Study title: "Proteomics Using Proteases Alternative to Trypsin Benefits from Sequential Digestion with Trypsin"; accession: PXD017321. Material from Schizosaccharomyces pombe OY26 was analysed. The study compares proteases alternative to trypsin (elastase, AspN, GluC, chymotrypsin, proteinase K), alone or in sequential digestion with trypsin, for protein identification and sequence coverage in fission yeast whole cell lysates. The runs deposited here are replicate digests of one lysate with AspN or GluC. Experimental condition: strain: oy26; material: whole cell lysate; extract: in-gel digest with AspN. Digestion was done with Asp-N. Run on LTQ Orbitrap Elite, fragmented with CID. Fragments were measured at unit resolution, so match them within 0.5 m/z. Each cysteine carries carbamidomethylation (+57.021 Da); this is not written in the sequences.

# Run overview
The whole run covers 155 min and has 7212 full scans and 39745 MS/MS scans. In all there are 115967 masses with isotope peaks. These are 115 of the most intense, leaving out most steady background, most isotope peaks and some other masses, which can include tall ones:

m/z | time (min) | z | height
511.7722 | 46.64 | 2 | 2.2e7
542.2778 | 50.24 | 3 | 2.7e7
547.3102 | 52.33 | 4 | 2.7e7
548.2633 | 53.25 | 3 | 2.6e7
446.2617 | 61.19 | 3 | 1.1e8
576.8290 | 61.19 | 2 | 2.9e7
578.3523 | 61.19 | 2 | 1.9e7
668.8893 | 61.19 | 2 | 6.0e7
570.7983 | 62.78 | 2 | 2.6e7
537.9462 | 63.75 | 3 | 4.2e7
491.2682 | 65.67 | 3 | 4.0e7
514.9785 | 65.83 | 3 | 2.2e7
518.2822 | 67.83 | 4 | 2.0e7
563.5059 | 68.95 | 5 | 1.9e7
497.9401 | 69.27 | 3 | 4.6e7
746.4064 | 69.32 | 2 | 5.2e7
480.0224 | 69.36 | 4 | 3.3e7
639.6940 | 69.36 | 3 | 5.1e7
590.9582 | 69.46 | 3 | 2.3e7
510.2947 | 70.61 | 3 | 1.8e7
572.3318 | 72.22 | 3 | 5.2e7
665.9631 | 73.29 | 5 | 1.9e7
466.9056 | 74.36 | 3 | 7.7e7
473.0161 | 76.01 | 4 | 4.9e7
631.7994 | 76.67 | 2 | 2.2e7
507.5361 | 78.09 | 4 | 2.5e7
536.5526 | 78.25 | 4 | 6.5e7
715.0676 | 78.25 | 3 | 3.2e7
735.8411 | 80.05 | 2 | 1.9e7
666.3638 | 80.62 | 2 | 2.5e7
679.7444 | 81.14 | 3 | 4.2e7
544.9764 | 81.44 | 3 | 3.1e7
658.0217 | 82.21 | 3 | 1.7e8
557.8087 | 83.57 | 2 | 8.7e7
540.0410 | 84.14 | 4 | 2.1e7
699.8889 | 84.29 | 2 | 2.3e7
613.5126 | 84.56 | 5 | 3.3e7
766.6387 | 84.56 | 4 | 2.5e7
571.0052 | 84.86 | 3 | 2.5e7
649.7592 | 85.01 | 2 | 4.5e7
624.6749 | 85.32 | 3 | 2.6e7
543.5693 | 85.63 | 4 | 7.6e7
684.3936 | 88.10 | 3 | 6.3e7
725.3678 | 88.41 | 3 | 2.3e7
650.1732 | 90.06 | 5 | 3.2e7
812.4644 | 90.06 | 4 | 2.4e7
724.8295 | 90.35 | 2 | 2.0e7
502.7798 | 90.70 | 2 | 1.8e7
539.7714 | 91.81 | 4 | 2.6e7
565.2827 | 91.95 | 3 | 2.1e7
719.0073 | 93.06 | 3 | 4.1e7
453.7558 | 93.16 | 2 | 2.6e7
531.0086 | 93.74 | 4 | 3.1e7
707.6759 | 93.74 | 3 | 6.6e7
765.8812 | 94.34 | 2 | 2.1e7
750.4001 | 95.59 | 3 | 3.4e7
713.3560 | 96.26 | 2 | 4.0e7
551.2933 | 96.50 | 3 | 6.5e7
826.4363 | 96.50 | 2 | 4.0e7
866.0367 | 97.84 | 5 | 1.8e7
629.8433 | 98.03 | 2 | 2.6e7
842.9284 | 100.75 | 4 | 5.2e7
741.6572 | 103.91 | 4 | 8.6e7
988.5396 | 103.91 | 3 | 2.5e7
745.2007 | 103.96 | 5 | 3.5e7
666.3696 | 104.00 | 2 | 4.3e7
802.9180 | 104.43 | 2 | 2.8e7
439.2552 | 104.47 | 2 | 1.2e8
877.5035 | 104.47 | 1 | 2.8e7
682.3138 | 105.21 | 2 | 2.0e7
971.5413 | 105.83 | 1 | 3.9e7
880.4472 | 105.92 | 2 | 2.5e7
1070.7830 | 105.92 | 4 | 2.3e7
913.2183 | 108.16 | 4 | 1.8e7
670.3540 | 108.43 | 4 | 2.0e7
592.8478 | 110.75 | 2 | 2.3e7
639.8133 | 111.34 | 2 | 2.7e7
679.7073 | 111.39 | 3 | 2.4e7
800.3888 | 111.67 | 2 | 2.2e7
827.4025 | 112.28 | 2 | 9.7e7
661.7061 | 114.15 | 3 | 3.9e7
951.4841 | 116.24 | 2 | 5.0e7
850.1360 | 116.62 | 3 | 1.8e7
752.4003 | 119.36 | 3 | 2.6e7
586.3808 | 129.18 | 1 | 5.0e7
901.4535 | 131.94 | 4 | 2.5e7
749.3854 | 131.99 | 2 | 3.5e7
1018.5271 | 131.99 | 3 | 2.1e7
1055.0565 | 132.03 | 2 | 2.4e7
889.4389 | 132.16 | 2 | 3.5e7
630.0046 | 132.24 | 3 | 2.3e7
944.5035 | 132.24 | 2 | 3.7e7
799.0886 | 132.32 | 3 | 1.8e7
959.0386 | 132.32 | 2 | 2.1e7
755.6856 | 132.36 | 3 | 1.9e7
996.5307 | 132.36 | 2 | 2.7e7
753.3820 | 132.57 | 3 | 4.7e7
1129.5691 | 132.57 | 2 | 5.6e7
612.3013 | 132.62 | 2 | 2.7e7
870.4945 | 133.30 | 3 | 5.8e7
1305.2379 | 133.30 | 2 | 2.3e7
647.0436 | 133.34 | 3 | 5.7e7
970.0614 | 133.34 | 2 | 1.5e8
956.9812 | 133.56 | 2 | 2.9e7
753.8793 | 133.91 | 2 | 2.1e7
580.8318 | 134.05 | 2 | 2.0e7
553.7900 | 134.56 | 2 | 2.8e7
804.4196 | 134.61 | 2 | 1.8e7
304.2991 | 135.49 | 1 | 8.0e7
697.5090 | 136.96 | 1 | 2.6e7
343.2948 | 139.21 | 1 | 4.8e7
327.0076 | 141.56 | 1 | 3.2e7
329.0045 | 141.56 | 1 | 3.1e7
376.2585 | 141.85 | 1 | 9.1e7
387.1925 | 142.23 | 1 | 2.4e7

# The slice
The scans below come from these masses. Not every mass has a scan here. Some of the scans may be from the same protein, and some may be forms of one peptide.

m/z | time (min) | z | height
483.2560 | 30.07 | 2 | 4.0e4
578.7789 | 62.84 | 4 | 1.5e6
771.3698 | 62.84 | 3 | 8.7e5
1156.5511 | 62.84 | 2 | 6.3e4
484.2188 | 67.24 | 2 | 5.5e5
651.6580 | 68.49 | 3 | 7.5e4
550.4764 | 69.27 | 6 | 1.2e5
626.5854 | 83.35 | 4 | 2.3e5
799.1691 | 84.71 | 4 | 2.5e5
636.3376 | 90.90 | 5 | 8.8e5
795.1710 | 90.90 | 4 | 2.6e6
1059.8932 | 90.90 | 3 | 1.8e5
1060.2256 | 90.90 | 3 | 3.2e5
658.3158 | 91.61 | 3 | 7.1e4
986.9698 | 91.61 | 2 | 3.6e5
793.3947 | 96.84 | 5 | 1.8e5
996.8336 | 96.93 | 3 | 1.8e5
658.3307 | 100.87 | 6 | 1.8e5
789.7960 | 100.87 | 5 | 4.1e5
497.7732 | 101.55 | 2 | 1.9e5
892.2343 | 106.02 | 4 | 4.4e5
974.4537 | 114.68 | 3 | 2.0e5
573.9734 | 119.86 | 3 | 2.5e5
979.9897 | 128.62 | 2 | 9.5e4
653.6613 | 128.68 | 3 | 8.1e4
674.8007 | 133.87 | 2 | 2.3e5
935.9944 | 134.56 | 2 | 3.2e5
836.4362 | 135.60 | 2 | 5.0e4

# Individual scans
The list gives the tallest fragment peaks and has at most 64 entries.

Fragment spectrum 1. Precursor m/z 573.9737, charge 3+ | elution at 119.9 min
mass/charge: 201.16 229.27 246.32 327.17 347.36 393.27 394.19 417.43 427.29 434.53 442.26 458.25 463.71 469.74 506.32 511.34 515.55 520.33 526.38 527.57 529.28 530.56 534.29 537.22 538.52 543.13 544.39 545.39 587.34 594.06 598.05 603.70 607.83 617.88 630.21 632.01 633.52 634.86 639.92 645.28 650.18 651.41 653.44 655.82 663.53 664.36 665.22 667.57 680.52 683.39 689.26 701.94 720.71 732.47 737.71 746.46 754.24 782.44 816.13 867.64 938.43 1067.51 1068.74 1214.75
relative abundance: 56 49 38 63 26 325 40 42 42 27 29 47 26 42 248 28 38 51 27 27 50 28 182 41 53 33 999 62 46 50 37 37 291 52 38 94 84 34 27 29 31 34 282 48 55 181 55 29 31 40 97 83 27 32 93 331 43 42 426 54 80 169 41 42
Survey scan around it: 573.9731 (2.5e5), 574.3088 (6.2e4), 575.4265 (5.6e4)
Best candidate: DINDPKAIAEFLFRA
ID confidence: confident
Alternative assignments: none
Protein: ADP-ribosylation factor guanine nucleotide-exchange factor sec72 (sec72, Q9P7V5)
Identified fragments:
a2: 201.16
y2: 246.32
y5^2: 327.17
y3: 393.27
y3 isotope: 394.19
y7^2: 427.29
b4: 458.25
b9^2: 469.74
y4: 506.32
b10^2: 534.29
b5-H2O: 537.22
b14^3: 544.39
b11^2: 607.83
y11^2: 632.01
y5: 653.44
b12^2: 664.36
b6: 683.39
y12^2: 689.26
b13^2 or y13-H2O^2: 737.71
y13^2: 746.46
y6: 782.44
b14^2: 816.13
b9: 938.43
b10: 1067.51
b11: 1214.75

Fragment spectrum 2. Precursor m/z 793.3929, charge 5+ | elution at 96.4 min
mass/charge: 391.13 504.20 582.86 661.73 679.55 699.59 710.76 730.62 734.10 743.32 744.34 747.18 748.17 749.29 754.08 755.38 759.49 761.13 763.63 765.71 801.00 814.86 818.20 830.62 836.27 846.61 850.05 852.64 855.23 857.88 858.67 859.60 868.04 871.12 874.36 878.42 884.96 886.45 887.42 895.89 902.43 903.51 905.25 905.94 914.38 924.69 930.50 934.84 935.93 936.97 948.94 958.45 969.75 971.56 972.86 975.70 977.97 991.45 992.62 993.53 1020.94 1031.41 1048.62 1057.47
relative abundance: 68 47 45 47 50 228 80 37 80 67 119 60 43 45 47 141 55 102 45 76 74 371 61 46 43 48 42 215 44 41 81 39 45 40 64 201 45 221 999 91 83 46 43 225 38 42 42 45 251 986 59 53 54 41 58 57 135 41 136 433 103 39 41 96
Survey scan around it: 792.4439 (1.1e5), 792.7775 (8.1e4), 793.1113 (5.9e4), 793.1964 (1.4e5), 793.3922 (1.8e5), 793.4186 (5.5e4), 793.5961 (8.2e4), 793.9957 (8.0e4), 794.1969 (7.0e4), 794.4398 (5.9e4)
Best candidate: DKLVGEFIESECIN[+0.9840]PTFIIGHPQM[+15.9949]MSPLAKYHRS with an M+1 precursor
ID confidence: leaning
Alternative assignments: DKLVGEFIESECINPTFIIGHPQM[+15.9949]MSPLAKYHRS with an M+2 precursor (doubtful); DKLVGEFIESECINPTFIIGHPQMM[+15.9949]SPLAKYHRS with an M+2 precursor (doubtful)
Protein: Lysine--tRNA ligase, cytoplasmic (krs1, Q9UUE6)
Identified fragments (best match):
y6-NH3 or y19^3: 744.34
b13^2 or y6: 761.13
y21^3: 814.86
y22^3: 852.64
y15^2: 878.42
b8: 902.43
b8 isotope: 903.51
y23^3: 905.94
y8: 971.56
y25^3: 977.97
y26^3: 1020.94
b9: 1031.41

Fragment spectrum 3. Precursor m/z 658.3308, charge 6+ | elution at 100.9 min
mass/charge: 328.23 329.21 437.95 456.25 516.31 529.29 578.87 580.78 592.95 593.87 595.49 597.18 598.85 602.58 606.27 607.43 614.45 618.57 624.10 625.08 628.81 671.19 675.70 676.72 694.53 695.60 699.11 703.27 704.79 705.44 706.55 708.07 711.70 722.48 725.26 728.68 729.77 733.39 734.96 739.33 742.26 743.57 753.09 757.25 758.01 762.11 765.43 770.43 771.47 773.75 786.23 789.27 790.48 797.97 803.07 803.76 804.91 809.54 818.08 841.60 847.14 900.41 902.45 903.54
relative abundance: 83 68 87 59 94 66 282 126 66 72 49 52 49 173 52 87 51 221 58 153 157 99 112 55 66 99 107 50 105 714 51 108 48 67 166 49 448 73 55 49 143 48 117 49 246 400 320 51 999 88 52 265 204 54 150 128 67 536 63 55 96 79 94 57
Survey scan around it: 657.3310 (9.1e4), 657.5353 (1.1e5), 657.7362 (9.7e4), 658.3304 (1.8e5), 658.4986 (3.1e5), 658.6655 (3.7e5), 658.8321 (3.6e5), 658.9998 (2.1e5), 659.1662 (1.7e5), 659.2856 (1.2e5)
Best candidate: DKLVGEFIESECINPTFIIGHPQMMSPLAKYHRS
ID confidence: fairly confident
Alternative assignments: none
Protein: Lysine--tRNA ligase, cytoplasmic (krs1, Q9UUE6)
Identified fragments:
y7^2: 437.95
b4: 456.25
b9^2: 516.31
y18^3: 705.44
y20^3 or b7-H2O: 771.47
b7: 789.27
y21^3: 809.54
b8: 902.45
b8 isotope: 903.54

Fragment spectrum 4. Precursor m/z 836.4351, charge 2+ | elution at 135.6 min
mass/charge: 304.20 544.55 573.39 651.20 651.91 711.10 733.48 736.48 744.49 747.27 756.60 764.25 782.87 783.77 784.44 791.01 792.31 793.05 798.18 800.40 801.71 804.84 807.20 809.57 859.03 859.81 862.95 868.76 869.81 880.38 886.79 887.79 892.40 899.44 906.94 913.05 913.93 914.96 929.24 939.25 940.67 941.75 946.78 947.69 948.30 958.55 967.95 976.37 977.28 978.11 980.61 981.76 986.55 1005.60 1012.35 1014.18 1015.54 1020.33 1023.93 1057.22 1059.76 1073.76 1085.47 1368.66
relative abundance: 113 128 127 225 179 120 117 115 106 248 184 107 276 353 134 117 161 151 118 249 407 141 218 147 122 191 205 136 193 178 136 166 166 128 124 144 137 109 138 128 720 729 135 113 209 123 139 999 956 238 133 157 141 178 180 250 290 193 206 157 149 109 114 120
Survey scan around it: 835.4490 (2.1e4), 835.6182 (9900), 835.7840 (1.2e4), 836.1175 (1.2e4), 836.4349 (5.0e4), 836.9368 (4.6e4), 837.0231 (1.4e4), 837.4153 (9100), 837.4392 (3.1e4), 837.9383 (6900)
Best candidate: DLLFFNLTGSIFPTS
ID confidence: doubtful
Alternative assignments: none
Protein: Probable nucleolar complex protein 14 (nop14, O43051), if the peptide is right
Identified fragments:
y3: 304.20
y6: 651.20
b6-NH3: 733.48
y8: 809.57
b12: 1368.66

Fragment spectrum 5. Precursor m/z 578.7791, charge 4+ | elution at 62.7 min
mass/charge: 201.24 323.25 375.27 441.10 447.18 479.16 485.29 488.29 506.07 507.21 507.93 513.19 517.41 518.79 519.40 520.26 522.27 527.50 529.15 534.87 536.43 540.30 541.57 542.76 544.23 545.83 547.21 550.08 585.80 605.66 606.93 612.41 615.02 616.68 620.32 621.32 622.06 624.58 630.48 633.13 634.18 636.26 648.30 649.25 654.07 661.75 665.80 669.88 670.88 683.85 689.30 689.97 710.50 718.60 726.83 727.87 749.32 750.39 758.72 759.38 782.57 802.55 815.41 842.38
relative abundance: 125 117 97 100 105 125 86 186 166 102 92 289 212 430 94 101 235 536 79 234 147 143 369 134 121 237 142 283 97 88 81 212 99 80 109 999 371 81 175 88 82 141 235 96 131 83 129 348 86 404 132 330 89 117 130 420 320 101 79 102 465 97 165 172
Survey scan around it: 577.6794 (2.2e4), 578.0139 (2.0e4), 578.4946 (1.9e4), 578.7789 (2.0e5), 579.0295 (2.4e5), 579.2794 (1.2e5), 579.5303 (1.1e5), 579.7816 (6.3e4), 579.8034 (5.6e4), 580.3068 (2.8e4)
Best candidate: DLCAKHGVECAPPQTCSRLL
ID confidence: confident
Alternative assignments: none
Protein: Lysine--tRNA ligase, cytoplasmic (krs1, Q9UUE6)
Identified fragments:
y3^2 or a2: 201.24
y4: 488.29
b10^2: 585.80
b11^2: 621.32
y5: 648.30
y5 isotope: 649.25
b12^2: 669.88
b13^2: 718.60
b19^3: 727.87
y6: 749.32
y6 isotope: 750.39
b14^2: 782.57

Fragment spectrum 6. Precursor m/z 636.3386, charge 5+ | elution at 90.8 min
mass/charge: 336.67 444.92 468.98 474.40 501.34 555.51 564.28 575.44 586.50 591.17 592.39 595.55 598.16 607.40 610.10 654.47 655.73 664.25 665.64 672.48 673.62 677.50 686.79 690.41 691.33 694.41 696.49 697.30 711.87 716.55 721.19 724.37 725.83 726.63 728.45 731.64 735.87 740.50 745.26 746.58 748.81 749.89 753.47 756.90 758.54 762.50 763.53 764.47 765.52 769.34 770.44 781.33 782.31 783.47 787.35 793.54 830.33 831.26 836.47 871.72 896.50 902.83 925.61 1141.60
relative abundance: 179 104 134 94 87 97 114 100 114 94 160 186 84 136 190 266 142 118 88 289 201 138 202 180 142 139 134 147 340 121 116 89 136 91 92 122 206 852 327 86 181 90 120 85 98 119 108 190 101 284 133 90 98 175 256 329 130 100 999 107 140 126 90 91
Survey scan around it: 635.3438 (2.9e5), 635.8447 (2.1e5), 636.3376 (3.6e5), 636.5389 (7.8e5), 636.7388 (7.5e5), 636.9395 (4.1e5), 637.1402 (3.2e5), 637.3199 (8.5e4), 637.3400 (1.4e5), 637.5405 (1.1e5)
Best candidate: DSNTIREVLLFPHMKPEVQAAEPTVVKE
ID confidence: fairly confident
Alternative assignments: none
Protein: Lysine--tRNA ligase, cytoplasmic (krs1, Q9UUE6)
Identified fragments:
y4: 474.40
y5: 575.44
y6: 672.48
y7-H2O: 783.47
b21^3: 793.54
b22^3: 836.47
b10: 1141.60

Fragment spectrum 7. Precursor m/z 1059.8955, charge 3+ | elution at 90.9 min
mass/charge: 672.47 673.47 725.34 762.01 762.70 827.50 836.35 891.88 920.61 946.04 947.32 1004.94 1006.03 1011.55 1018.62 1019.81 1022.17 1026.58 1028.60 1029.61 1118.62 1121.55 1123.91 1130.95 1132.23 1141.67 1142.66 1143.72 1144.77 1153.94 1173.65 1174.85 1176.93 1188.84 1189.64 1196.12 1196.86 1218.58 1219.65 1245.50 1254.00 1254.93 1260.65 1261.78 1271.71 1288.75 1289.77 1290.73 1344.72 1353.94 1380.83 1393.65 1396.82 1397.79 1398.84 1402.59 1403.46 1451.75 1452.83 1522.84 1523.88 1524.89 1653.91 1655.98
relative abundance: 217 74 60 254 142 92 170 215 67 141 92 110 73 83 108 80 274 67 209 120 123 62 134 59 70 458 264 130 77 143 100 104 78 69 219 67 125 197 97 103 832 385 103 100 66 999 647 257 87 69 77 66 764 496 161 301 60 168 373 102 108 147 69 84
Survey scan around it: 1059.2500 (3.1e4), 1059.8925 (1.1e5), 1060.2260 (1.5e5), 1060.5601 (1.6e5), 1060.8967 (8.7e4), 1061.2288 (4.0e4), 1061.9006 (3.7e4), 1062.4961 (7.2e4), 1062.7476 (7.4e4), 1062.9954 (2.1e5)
Same neutral mass as scan 6, at another charge and at about the same time. Recurring here: scan 6's b10, b22^3 and y6.
Best candidate: DSNTIREVLLFPHMKPEVQAAEPTVVKE
ID confidence: confident
Alternative assignments: none
Protein: Lysine--tRNA ligase, cytoplasmic (krs1, Q9UUE6)
Identified fragments:
y6: 672.47
y6 isotope: 673.47
b13^2: 762.01
b14^2: 827.50
b22^3: 836.35
b15^2: 891.88
b9-NH3: 1011.55
b9: 1028.60
b9 isotope: 1029.61
y20^2: 1132.23
b10: 1141.67
b10 isotope: 1142.66
b20^2: 1153.94
b22^2: 1254.00
b11-NH3: 1271.71
b11: 1288.75
b11 isotope: 1289.77
y24^2: 1380.83
y13: 1396.82
y13 isotope: 1397.79
b25^2: 1402.59
b26^2: 1451.75
b13: 1522.84
y14: 1524.89
b14: 1653.91
y15: 1655.98

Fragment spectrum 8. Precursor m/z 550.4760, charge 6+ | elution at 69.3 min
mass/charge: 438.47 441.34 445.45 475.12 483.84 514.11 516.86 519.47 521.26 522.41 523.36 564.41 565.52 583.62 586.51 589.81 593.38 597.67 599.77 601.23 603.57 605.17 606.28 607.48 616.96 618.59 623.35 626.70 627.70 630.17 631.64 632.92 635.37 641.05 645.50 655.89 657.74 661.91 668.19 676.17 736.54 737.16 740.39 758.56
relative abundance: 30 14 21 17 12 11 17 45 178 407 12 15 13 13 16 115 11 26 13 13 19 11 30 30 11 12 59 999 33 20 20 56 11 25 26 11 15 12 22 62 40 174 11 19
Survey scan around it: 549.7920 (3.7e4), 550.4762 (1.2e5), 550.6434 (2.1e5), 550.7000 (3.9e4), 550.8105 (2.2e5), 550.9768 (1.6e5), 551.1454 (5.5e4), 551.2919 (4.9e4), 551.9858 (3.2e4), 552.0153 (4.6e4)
Best candidate: none found

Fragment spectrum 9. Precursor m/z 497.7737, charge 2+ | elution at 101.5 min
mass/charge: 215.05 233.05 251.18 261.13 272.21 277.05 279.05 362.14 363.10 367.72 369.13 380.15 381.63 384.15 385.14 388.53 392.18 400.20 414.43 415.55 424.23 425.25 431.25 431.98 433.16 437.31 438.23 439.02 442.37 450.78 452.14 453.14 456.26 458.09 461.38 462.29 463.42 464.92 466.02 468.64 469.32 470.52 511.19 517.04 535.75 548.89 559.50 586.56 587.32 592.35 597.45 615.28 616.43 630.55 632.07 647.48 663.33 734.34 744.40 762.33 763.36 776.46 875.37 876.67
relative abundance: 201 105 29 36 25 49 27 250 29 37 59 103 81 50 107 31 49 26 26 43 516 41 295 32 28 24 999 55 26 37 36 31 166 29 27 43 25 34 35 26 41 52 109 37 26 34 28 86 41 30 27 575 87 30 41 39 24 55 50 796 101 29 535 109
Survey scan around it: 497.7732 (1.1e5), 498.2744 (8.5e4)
Best candidate: DRLVMFLT
ID confidence: confident
Alternative assignments: none
Protein: Lysine--tRNA ligase, cytoplasmic (krs1, Q9UUE6)
Identified fragments:
y2-H2O: 215.05
y2: 233.05
b2: 272.21
y3-H2O: 362.14
y3: 380.15
b6^2: 381.63
b3: 385.14
y7-H2O^2: 431.25
b7^2: 438.23
a4: 456.26
y4: 511.19
y5-H2O: 592.35
b5: 615.28
b5 isotope: 616.43
a6: 734.34
b6-H2O: 744.40
b6: 762.33
b6 isotope: 763.36
b7: 875.37

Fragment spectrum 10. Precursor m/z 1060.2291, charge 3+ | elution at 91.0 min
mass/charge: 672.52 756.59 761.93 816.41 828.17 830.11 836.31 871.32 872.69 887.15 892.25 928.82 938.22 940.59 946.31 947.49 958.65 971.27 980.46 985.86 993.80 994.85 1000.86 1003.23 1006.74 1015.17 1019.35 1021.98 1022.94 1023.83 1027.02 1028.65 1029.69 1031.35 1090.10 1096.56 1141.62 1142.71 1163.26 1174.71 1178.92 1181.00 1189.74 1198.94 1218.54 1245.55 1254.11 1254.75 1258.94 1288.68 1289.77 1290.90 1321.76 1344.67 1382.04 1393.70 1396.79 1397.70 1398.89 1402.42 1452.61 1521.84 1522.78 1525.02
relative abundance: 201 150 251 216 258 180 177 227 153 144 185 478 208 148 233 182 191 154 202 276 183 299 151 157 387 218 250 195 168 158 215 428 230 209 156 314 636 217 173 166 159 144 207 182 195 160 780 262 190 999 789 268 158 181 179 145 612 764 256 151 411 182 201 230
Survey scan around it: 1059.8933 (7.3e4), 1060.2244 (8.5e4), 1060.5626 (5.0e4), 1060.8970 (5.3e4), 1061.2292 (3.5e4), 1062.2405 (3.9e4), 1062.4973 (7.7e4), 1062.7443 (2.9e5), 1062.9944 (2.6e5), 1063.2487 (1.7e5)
Best candidate: DSNTIREVLLFPHMKPEVQAAEPTVVKE with an M+1 precursor
ID confidence: leaning
Alternative assignments: DSNTIREVLLFPHMKPEVQ[+0.9840]AAEPTVVKE (doubtful)
The 1 Da shift has two readings: isotope or deamidation.
Protein: Lysine--tRNA ligase, cytoplasmic (krs1, Q9UUE6)
Identified fragments (best match):
y6: 672.52
b13^2: 761.93
b7: 816.41
y8: 872.69
y18^2: 1019.35
b9: 1028.65
b9 isotope: 1029.69
b10: 1141.62
b10 isotope: 1142.71
b22^2: 1254.11
b11: 1288.68
b11 isotope: 1289.77
y13: 1396.79
b25^2: 1402.42
b13: 1522.78
y14: 1525.02

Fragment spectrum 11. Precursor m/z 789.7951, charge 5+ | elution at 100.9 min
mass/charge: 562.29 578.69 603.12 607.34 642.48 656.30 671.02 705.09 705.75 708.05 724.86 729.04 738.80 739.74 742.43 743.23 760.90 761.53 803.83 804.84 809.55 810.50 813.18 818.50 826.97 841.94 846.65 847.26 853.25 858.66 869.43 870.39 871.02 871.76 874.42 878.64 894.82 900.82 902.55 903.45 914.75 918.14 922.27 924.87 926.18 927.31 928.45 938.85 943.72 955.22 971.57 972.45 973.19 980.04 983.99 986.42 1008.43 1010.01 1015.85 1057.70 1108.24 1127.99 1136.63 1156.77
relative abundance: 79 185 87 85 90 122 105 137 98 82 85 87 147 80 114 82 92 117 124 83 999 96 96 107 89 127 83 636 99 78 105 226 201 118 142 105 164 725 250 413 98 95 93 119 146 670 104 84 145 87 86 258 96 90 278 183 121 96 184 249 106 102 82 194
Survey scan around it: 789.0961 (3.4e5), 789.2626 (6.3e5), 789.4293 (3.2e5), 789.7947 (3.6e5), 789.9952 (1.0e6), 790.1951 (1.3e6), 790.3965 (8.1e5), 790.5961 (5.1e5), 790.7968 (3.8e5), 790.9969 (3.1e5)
Best candidate: DKLVGEFIESECINPTFIIGHPQMMSPLAKYHRS
ID confidence: fairly confident
Alternative assignments: none
Protein: Lysine--tRNA ligase, cytoplasmic (krs1, Q9UUE6)
Identified fragments:
y4: 562.29
b6: 642.48
y6: 761.53
y21^3: 809.55
y22^3: 847.26
y7: 874.42
b8: 902.55
y16^2: 927.31
y8: 971.57

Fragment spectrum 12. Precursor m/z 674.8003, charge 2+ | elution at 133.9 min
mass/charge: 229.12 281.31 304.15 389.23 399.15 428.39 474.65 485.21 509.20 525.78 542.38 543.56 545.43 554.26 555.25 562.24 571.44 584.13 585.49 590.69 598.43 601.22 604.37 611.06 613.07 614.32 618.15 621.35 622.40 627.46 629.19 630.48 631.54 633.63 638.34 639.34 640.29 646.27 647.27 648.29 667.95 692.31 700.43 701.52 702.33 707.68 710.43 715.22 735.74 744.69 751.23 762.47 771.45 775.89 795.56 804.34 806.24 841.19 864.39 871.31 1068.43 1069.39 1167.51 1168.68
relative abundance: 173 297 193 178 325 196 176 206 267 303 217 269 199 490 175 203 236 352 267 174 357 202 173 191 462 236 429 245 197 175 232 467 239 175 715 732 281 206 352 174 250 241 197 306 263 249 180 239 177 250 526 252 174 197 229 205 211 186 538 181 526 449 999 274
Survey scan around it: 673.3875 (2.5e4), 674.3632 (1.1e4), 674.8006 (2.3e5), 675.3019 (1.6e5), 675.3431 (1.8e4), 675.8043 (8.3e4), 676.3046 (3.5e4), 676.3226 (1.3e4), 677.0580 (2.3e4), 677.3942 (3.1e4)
Best candidate: DLDEDYLGFVY
ID confidence: confident
Alternative assignments: none
Protein: ADP-ribosylation factor guanine nucleotide-exchange factor sec72 (sec72, Q9P7V5)
Identified fragments:
b2: 229.12
y4: 485.21
y5: 598.43
b6: 751.23
b7: 864.39
b9: 1068.43
b9 isotope: 1069.39
b10: 1167.51
b10 isotope: 1168.68

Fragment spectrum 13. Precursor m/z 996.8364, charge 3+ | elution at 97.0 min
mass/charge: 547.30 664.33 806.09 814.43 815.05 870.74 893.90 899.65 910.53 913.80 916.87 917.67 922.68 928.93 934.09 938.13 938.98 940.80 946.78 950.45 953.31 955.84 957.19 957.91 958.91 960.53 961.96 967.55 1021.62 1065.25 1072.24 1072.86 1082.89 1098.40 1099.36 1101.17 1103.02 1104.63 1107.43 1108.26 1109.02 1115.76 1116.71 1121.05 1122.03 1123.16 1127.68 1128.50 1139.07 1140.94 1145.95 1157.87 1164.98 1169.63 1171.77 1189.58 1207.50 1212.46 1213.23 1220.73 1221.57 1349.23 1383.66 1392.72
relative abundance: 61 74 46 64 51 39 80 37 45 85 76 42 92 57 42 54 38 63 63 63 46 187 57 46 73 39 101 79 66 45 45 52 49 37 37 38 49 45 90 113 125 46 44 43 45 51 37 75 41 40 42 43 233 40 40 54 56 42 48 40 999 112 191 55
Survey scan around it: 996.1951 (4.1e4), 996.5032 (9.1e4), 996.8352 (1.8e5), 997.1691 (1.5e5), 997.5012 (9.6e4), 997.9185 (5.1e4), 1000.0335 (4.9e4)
Best candidate: DVSAERWRAAALGNLSQSETAN[+0.9840]LPSASVS
ID confidence: tentative
Alternative assignments: DVSAERWRAAALGN[+0.9840]LSQSETANLPSASVS (doubtful); DVSAERWRAAALGNLSQSETANLPSASVS with an M+1 precursor (doubtful); DVSAERWRAAALGNLSQ[+0.9840]SETANLPSASVS (doubtful)
The 1 Da shift has two readings: isotope or deamidation.
Protein: Chromatin structure-remodeling complex subunit sfh1 (sfh1, Q9USM3)
Identified fragments (best match):
y6: 547.30
b15^2: 806.09
b17^2: 913.80
b28^3: 961.96
b19^2: 1021.62
b21^2: 1107.43
b22^2: 1164.98
b23^2: 1221.57
b26^2: 1349.23
b13: 1383.66
b27^2: 1392.72

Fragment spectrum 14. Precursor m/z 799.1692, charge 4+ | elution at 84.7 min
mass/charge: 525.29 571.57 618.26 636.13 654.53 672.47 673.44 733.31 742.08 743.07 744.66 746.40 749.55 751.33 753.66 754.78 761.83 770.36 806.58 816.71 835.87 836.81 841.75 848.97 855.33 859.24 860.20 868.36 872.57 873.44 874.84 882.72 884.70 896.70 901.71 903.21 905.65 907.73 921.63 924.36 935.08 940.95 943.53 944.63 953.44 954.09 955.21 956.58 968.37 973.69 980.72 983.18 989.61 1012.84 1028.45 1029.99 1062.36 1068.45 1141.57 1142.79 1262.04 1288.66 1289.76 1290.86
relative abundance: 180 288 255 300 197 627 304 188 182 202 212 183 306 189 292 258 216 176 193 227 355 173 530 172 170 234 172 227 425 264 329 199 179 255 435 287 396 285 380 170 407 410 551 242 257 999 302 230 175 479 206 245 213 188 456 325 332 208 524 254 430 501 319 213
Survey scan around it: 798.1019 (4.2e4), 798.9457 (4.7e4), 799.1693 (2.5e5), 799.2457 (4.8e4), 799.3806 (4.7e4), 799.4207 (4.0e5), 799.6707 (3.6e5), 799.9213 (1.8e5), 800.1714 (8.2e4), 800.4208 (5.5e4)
Against scan 7, the neutral mass is about 15.98 Da heavier. Recurring here: scan 7's b9, b10, b11, b13^2 and y6. Shifted by that mass, divided by the ion's charge: scan 7's b22^2 to 1262.04, b22^3 to 841.75.
Best candidate: DSNTIREVLLFPHM[+15.9949]KPEVQAAEPTVVKE
ID confidence: confident
Alternative assignments: none
Protein: Lysine--tRNA ligase, cytoplasmic (krs1, Q9UUE6)
Identified fragments:
b10^2: 571.57
y17^3: 636.13
y6: 672.47
y6 isotope: 673.44
b19^3: 751.33
b13^2: 761.83
b22^3: 841.75
y8: 872.57
y8 isotope: 873.44
b24^3: 907.73
y9: 943.53
y9 isotope: 944.63
y17^2: 953.44
b26^3: 973.69
b17^2: 1012.84
b9: 1028.45
b18^2: 1062.36
b10: 1141.57
b22^2: 1262.04
b11: 1288.66
b11 isotope: 1289.76

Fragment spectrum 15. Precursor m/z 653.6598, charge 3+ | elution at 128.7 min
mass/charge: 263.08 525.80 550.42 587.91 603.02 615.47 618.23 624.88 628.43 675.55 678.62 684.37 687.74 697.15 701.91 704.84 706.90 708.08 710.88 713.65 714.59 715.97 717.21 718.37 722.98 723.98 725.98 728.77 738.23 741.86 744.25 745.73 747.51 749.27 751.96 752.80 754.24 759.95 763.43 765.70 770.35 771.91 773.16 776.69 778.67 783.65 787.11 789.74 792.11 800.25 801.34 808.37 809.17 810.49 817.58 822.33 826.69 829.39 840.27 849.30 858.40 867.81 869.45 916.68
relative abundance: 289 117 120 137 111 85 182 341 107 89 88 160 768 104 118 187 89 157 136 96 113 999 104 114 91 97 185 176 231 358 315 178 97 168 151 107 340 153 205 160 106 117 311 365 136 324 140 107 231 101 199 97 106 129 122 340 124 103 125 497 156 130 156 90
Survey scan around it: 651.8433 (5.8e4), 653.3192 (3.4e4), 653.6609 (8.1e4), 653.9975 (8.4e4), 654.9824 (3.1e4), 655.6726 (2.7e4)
Best candidate: DEVLEALVGLKDNEGNPF
ID confidence: confident
Alternative assignments: none
Protein: Chromatin structure-remodeling complex subunit rsc4 (rsc4, Q09948)
Identified fragments:
y2: 263.08
y13^2: 687.74
y14^2: 751.96
b14^2: 763.43
b7: 770.35
b15^2 or y7: 792.11
y15^2: 808.37
b16^2: 849.30
b8: 869.45

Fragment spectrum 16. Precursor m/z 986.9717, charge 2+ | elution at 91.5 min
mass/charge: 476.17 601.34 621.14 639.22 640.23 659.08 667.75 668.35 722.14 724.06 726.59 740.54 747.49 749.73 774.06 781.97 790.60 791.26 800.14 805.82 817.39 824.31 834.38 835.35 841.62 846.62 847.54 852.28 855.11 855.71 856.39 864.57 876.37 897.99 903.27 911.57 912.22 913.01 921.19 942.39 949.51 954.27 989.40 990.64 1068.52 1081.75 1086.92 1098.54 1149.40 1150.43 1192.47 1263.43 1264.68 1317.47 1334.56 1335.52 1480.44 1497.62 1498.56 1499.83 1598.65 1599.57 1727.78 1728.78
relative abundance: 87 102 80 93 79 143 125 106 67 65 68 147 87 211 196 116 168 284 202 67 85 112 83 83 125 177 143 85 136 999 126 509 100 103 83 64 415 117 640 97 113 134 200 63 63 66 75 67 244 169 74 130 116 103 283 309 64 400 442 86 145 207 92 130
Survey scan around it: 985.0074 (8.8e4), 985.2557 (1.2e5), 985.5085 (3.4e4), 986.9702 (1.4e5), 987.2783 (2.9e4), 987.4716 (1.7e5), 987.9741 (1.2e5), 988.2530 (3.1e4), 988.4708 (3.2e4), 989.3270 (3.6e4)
Best candidate: EAFVATKEICNAYTELN
ID confidence: confident
Alternative assignments: none
Protein: Lysine--tRNA ligase, cytoplasmic (krs1, Q9UUE6)
Identified fragments:
y4: 476.17
b6-H2O: 601.34
y5-H2O: 621.14
y5: 639.22
b12^2: 667.75
y7: 824.31
b15^2: 864.57
b8: 876.37
b16^2: 921.19
b9: 989.40
b10: 1149.40
b10 isotope: 1150.43
b11: 1263.43
b12-NH3: 1317.47
b12: 1334.56
b13-NH3: 1480.44
b13: 1497.62
b13 isotope: 1498.56
b14: 1598.65
b15: 1727.78

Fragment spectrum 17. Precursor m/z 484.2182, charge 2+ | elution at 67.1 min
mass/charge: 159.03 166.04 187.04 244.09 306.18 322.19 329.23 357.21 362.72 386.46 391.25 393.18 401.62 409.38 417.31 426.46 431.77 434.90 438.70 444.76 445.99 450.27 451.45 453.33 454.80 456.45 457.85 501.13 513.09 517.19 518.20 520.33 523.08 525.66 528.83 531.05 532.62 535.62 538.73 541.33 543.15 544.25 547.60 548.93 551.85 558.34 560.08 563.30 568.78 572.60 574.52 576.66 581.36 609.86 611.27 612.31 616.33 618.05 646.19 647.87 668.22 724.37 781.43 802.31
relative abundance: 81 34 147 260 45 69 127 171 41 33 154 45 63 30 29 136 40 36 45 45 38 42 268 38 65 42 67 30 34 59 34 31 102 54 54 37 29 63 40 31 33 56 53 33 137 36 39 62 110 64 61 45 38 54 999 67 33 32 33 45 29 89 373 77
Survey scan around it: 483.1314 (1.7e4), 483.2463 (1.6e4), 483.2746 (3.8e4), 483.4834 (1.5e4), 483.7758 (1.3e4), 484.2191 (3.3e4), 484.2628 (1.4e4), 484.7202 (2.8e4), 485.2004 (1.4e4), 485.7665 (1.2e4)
Best candidate: DAGLCERF
ID confidence: confident
Alternative assignments: none
Protein: Lysine--tRNA ligase, cytoplasmic (krs1, Q9UUE6)
Identified fragments:
a2: 159.03
y1: 166.04
b2: 187.04
b3: 244.09
y2: 322.19
a4: 329.23
b4: 357.21
y6^2: 391.25
b5: 517.19
y4: 611.27
y4 isotope: 612.31
b6: 646.19
y5: 724.37
y6: 781.43
b7: 802.31

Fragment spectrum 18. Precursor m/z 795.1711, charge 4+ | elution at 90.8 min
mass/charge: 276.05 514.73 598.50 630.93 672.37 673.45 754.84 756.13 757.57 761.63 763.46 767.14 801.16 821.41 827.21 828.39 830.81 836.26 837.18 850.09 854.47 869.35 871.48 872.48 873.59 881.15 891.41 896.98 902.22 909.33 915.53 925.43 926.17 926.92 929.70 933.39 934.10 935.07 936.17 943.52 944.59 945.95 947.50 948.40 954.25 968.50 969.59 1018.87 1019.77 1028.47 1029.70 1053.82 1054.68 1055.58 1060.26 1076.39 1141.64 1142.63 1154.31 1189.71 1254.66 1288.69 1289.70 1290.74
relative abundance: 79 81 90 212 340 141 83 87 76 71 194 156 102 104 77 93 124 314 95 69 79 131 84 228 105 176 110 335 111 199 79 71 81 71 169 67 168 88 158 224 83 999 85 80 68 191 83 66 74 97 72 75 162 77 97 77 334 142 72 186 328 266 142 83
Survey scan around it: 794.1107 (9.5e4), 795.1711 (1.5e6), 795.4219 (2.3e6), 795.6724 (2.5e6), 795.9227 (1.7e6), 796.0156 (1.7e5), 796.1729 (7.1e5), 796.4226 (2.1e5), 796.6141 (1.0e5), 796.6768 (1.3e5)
The same neutral mass as scan 6, in a different charge state and at about the same time. Shared peaks include that scan's b10, b22^3 and y6.
Best candidate: DSNTIREVLLFPHMKPEVQAAEPTVVKE
ID confidence: confident
Alternative assignments: none
Protein: Lysine--tRNA ligase, cytoplasmic (krs1, Q9UUE6)
Identified fragments:
y2: 276.05
b9^2: 514.73
y16^3: 598.50
y17^3: 630.93
y6: 672.37
y6 isotope: 673.45
y15^2: 828.39
b22^3: 836.26
y8-H2O: 854.47
y8: 872.48
y8 isotope: 873.59
b15^2: 891.41
y16^2: 896.98
b24^3: 902.22
b8: 915.53
y9-H2O: 925.43
y9: 943.52
y9 isotope: 944.59
y17^2: 945.95
b26^3: 968.50
b9: 1028.47
b10: 1141.64
b10 isotope: 1142.63
b11: 1288.69
b11 isotope: 1289.70

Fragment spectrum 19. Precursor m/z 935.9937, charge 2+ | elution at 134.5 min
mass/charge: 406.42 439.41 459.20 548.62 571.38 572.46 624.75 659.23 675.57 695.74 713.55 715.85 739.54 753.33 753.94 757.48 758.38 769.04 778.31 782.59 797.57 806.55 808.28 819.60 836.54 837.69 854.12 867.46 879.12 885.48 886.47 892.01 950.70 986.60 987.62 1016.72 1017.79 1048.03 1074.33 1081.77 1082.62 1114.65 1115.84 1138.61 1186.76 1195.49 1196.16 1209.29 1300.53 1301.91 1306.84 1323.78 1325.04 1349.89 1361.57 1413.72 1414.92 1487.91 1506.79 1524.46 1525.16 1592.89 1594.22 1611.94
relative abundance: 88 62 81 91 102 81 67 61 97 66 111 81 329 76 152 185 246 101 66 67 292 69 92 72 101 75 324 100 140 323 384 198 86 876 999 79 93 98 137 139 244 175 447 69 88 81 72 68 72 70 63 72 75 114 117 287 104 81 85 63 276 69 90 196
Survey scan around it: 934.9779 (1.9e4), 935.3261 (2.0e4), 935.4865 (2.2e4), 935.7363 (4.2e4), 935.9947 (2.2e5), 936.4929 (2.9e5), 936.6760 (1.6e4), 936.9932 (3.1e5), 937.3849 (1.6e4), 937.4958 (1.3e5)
Best candidate: DTLGALWQPVLETVSLE
ID confidence: fairly confident
Alternative assignments: none
Protein: Chromatin structure-remodeling complex subunit sfh1 (sfh1, Q9USM3)
Identified fragments:
b6: 571.38
y6-H2O: 659.23
b7-H2O: 739.54
b7: 757.48
b8-H2O: 867.46
b8: 885.48
y9: 986.60
y10: 1114.65
b12-NH3: 1306.84
b12: 1323.78
y12: 1413.72
b14-NH3: 1506.79
b15-H2O: 1592.89

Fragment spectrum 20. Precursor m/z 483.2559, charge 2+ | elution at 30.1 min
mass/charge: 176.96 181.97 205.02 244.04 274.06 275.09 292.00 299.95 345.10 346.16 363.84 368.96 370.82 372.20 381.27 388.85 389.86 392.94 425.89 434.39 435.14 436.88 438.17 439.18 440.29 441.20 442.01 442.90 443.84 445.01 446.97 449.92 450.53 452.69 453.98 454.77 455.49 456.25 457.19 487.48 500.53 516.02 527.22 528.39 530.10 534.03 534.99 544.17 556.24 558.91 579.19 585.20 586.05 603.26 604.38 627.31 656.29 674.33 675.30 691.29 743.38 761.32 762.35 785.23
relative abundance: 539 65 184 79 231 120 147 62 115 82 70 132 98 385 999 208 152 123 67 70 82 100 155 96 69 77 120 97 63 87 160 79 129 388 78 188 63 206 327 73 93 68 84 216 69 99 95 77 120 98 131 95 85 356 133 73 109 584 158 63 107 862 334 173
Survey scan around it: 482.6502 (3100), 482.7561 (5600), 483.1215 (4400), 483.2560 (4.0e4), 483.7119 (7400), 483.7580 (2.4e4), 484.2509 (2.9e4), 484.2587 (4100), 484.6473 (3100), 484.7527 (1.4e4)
Best candidate: GFSAEQAKK
ID confidence: confident
Alternative assignments: none
Protein: Translation initiation factor eIF2B subunit delta (tif224, Q09924)
Identified fragments:
a2: 176.96
b2: 205.02
b3-H2O: 274.06
b3: 292.00
b4-H2O: 345.10
y3: 346.16
y7^2: 381.27
y8^2: 454.77
y4-NH3: 457.19
y5: 603.26
y5 isotope: 604.38
y6-H2O: 656.29
y6: 674.33
y6 isotope: 675.30
b7: 691.29
y7-H2O: 743.38
y7: 761.32
y7 isotope: 762.35

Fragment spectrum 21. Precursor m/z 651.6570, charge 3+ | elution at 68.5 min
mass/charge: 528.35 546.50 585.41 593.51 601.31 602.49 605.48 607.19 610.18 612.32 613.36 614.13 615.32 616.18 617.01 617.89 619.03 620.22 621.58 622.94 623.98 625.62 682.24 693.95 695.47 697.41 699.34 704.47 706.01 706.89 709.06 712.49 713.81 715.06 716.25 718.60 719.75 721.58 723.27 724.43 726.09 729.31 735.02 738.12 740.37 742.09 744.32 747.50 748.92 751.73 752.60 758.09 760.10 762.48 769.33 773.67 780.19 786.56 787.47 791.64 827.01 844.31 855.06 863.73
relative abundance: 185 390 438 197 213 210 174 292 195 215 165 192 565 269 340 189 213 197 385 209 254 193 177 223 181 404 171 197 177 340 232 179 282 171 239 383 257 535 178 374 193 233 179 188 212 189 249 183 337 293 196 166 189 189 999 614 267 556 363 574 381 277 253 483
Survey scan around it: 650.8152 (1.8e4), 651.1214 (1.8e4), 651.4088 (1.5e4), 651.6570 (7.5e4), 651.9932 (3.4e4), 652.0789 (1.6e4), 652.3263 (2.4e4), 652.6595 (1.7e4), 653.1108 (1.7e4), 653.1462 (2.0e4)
Best candidate: unidentified

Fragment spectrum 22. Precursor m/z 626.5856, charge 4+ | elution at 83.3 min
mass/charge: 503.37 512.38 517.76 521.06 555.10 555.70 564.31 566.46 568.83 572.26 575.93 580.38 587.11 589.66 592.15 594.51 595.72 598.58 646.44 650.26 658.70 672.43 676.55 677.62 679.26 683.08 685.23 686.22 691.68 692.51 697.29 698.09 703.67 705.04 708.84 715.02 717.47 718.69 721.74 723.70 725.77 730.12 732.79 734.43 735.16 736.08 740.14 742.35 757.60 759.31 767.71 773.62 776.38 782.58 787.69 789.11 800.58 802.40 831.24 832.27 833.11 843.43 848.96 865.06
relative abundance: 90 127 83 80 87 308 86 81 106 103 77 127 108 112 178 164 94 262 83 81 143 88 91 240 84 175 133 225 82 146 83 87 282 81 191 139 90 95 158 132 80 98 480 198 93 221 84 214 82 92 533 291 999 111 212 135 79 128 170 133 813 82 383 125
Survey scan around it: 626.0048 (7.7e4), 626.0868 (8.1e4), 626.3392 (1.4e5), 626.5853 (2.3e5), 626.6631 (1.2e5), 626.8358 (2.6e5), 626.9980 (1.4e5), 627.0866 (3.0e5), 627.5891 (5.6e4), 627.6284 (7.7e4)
Best candidate: DANLQEKKIFEEKQVSIFSHL
ID confidence: confident
Alternative assignments: none
Protein: Translation initiation factor eIF2B subunit delta (tif224, Q09924)
Identified fragments:
y4: 503.37
y10^2 or b10^2: 594.51
y12^2: 732.79
y13^2: 789.11
y7: 802.40

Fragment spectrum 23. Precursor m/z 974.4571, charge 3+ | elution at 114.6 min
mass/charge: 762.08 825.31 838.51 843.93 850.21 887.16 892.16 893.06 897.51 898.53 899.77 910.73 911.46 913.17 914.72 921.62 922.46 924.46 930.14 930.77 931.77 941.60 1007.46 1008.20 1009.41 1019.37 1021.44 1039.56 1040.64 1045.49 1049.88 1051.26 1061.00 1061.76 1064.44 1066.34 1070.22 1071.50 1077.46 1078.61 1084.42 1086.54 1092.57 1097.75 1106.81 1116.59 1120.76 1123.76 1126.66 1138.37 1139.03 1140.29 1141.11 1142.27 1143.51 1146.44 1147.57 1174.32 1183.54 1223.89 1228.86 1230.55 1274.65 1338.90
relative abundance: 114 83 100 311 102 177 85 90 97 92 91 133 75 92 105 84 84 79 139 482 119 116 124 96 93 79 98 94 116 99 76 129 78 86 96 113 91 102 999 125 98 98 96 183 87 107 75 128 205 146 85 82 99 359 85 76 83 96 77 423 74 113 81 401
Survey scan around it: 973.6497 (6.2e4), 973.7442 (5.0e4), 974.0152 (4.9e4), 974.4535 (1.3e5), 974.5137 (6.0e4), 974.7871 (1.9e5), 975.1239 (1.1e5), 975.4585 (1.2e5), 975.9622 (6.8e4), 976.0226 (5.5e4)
Best candidate: DAGLCERFEAFVATKEICNAYTELN
ID confidence: leaning
Alternative assignments: none
Protein: Lysine--tRNA ligase, cytoplasmic (krs1, Q9UUE6), if the peptide is right
Identified fragments:
y15^2: 887.16
b16^2: 913.17
y16^2: 922.46
b24^3: 930.77
b18^2: 1049.88
y18^2: 1061.00
b19^2: 1106.81
b20^2: 1142.27
b21^2: 1223.89
b23^2: 1338.90

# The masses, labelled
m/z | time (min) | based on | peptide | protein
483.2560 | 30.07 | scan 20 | GFSAEQAKK | tif224
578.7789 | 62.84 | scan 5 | DLCAKHGVECAPPQTCSRLL | krs1
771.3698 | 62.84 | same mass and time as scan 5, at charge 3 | DLCAKHGVECAPPQTCSRLL | krs1
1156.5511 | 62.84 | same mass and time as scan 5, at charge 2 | DLCAKHGVECAPPQTCSRLL | krs1
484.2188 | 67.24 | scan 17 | DAGLCERF | krs1
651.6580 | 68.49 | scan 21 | unknown | -
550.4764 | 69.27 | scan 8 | unknown | -
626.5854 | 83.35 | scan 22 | DANLQEKKIFEEKQVSIFSHL | tif224
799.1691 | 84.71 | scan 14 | DSNTIREVLLFPHM[+15.9949]KPEVQAAEPTVVKE | krs1
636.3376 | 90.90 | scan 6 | DSNTIREVLLFPHMKPEVQAAEPTVVKE | krs1
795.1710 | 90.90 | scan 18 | DSNTIREVLLFPHMKPEVQAAEPTVVKE | krs1
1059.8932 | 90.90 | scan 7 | DSNTIREVLLFPHMKPEVQAAEPTVVKE | krs1
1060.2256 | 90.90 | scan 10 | DSNTIREVLLFPHMKPEVQAAEPTVVKE with an M+1 precursor (uncertain) | krs1
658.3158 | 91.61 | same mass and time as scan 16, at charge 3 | EAFVATKEICNAYTELN | krs1
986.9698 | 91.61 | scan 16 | EAFVATKEICNAYTELN | krs1
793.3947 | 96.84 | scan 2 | DKLVGEFIESECIN[+0.9840]PTFIIGHPQM[+15.9949]MSPLAKYHRS with an M+1 precursor (modification uncertain) | krs1
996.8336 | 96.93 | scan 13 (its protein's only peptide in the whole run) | DVSAERWRAAALGNLSQSETAN[+0.9840]LPSASVS (uncertain) | sfh1 (rests on one peptide)
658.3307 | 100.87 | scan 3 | DKLVGEFIESECINPTFIIGHPQMMSPLAKYHRS | krs1
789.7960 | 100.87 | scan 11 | DKLVGEFIESECINPTFIIGHPQMMSPLAKYHRS | krs1
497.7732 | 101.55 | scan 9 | DRLVMFLT | krs1
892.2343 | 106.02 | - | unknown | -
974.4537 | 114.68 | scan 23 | DAGLCERFEAFVATKEICNAYTELN (uncertain) | krs1, if the peptide is right
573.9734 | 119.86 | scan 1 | DINDPKAIAEFLFRA | sec72
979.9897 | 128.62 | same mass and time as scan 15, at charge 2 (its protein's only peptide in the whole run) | DEVLEALVGLKDNEGNPF | rsc4 (rests on one peptide)
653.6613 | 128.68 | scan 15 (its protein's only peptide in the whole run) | DEVLEALVGLKDNEGNPF | rsc4 (rests on one peptide)
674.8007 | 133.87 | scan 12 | DLDEDYLGFVY | sec72
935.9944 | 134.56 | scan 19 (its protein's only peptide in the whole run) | DTLGALWQPVLETVSLE | sfh1 (rests on one peptide)
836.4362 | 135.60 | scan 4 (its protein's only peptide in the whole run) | DLLFFNLTGSIFPTS (only a guess) | nop14, if the peptide is right (rests on one peptide)

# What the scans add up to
- Scans 1 and 12: 2 peptides of ADP-ribosylation factor guanine nucleotide-exchange factor sec72 (sec72, Q9P7V5). These scans cover residues 737-751 and 873-883 of its 1822 residues.
- Scans 2, 3, 5, 6, 7, 9, 10, 11, 14, 16, 17 and 18: 6 peptides of Lysine--tRNA ligase, cytoplasmic (krs1, Q9UUE6). These scans cover residues 429-507 and 556-591 of its 591 residues. Scan 23 may belong here too.
- Scans 13 and 19: 2 peptides of Chromatin structure-remodeling complex subunit sfh1 (sfh1, Q9USM3). These scans cover residues 284-300 and 329-357 of its 418 residues.
- Scans 20 and 22: 2 peptides of Translation initiation factor eIF2B subunit delta (tif224, Q09924). These scans cover residues 2-10 and 106-126 of its 467 residues.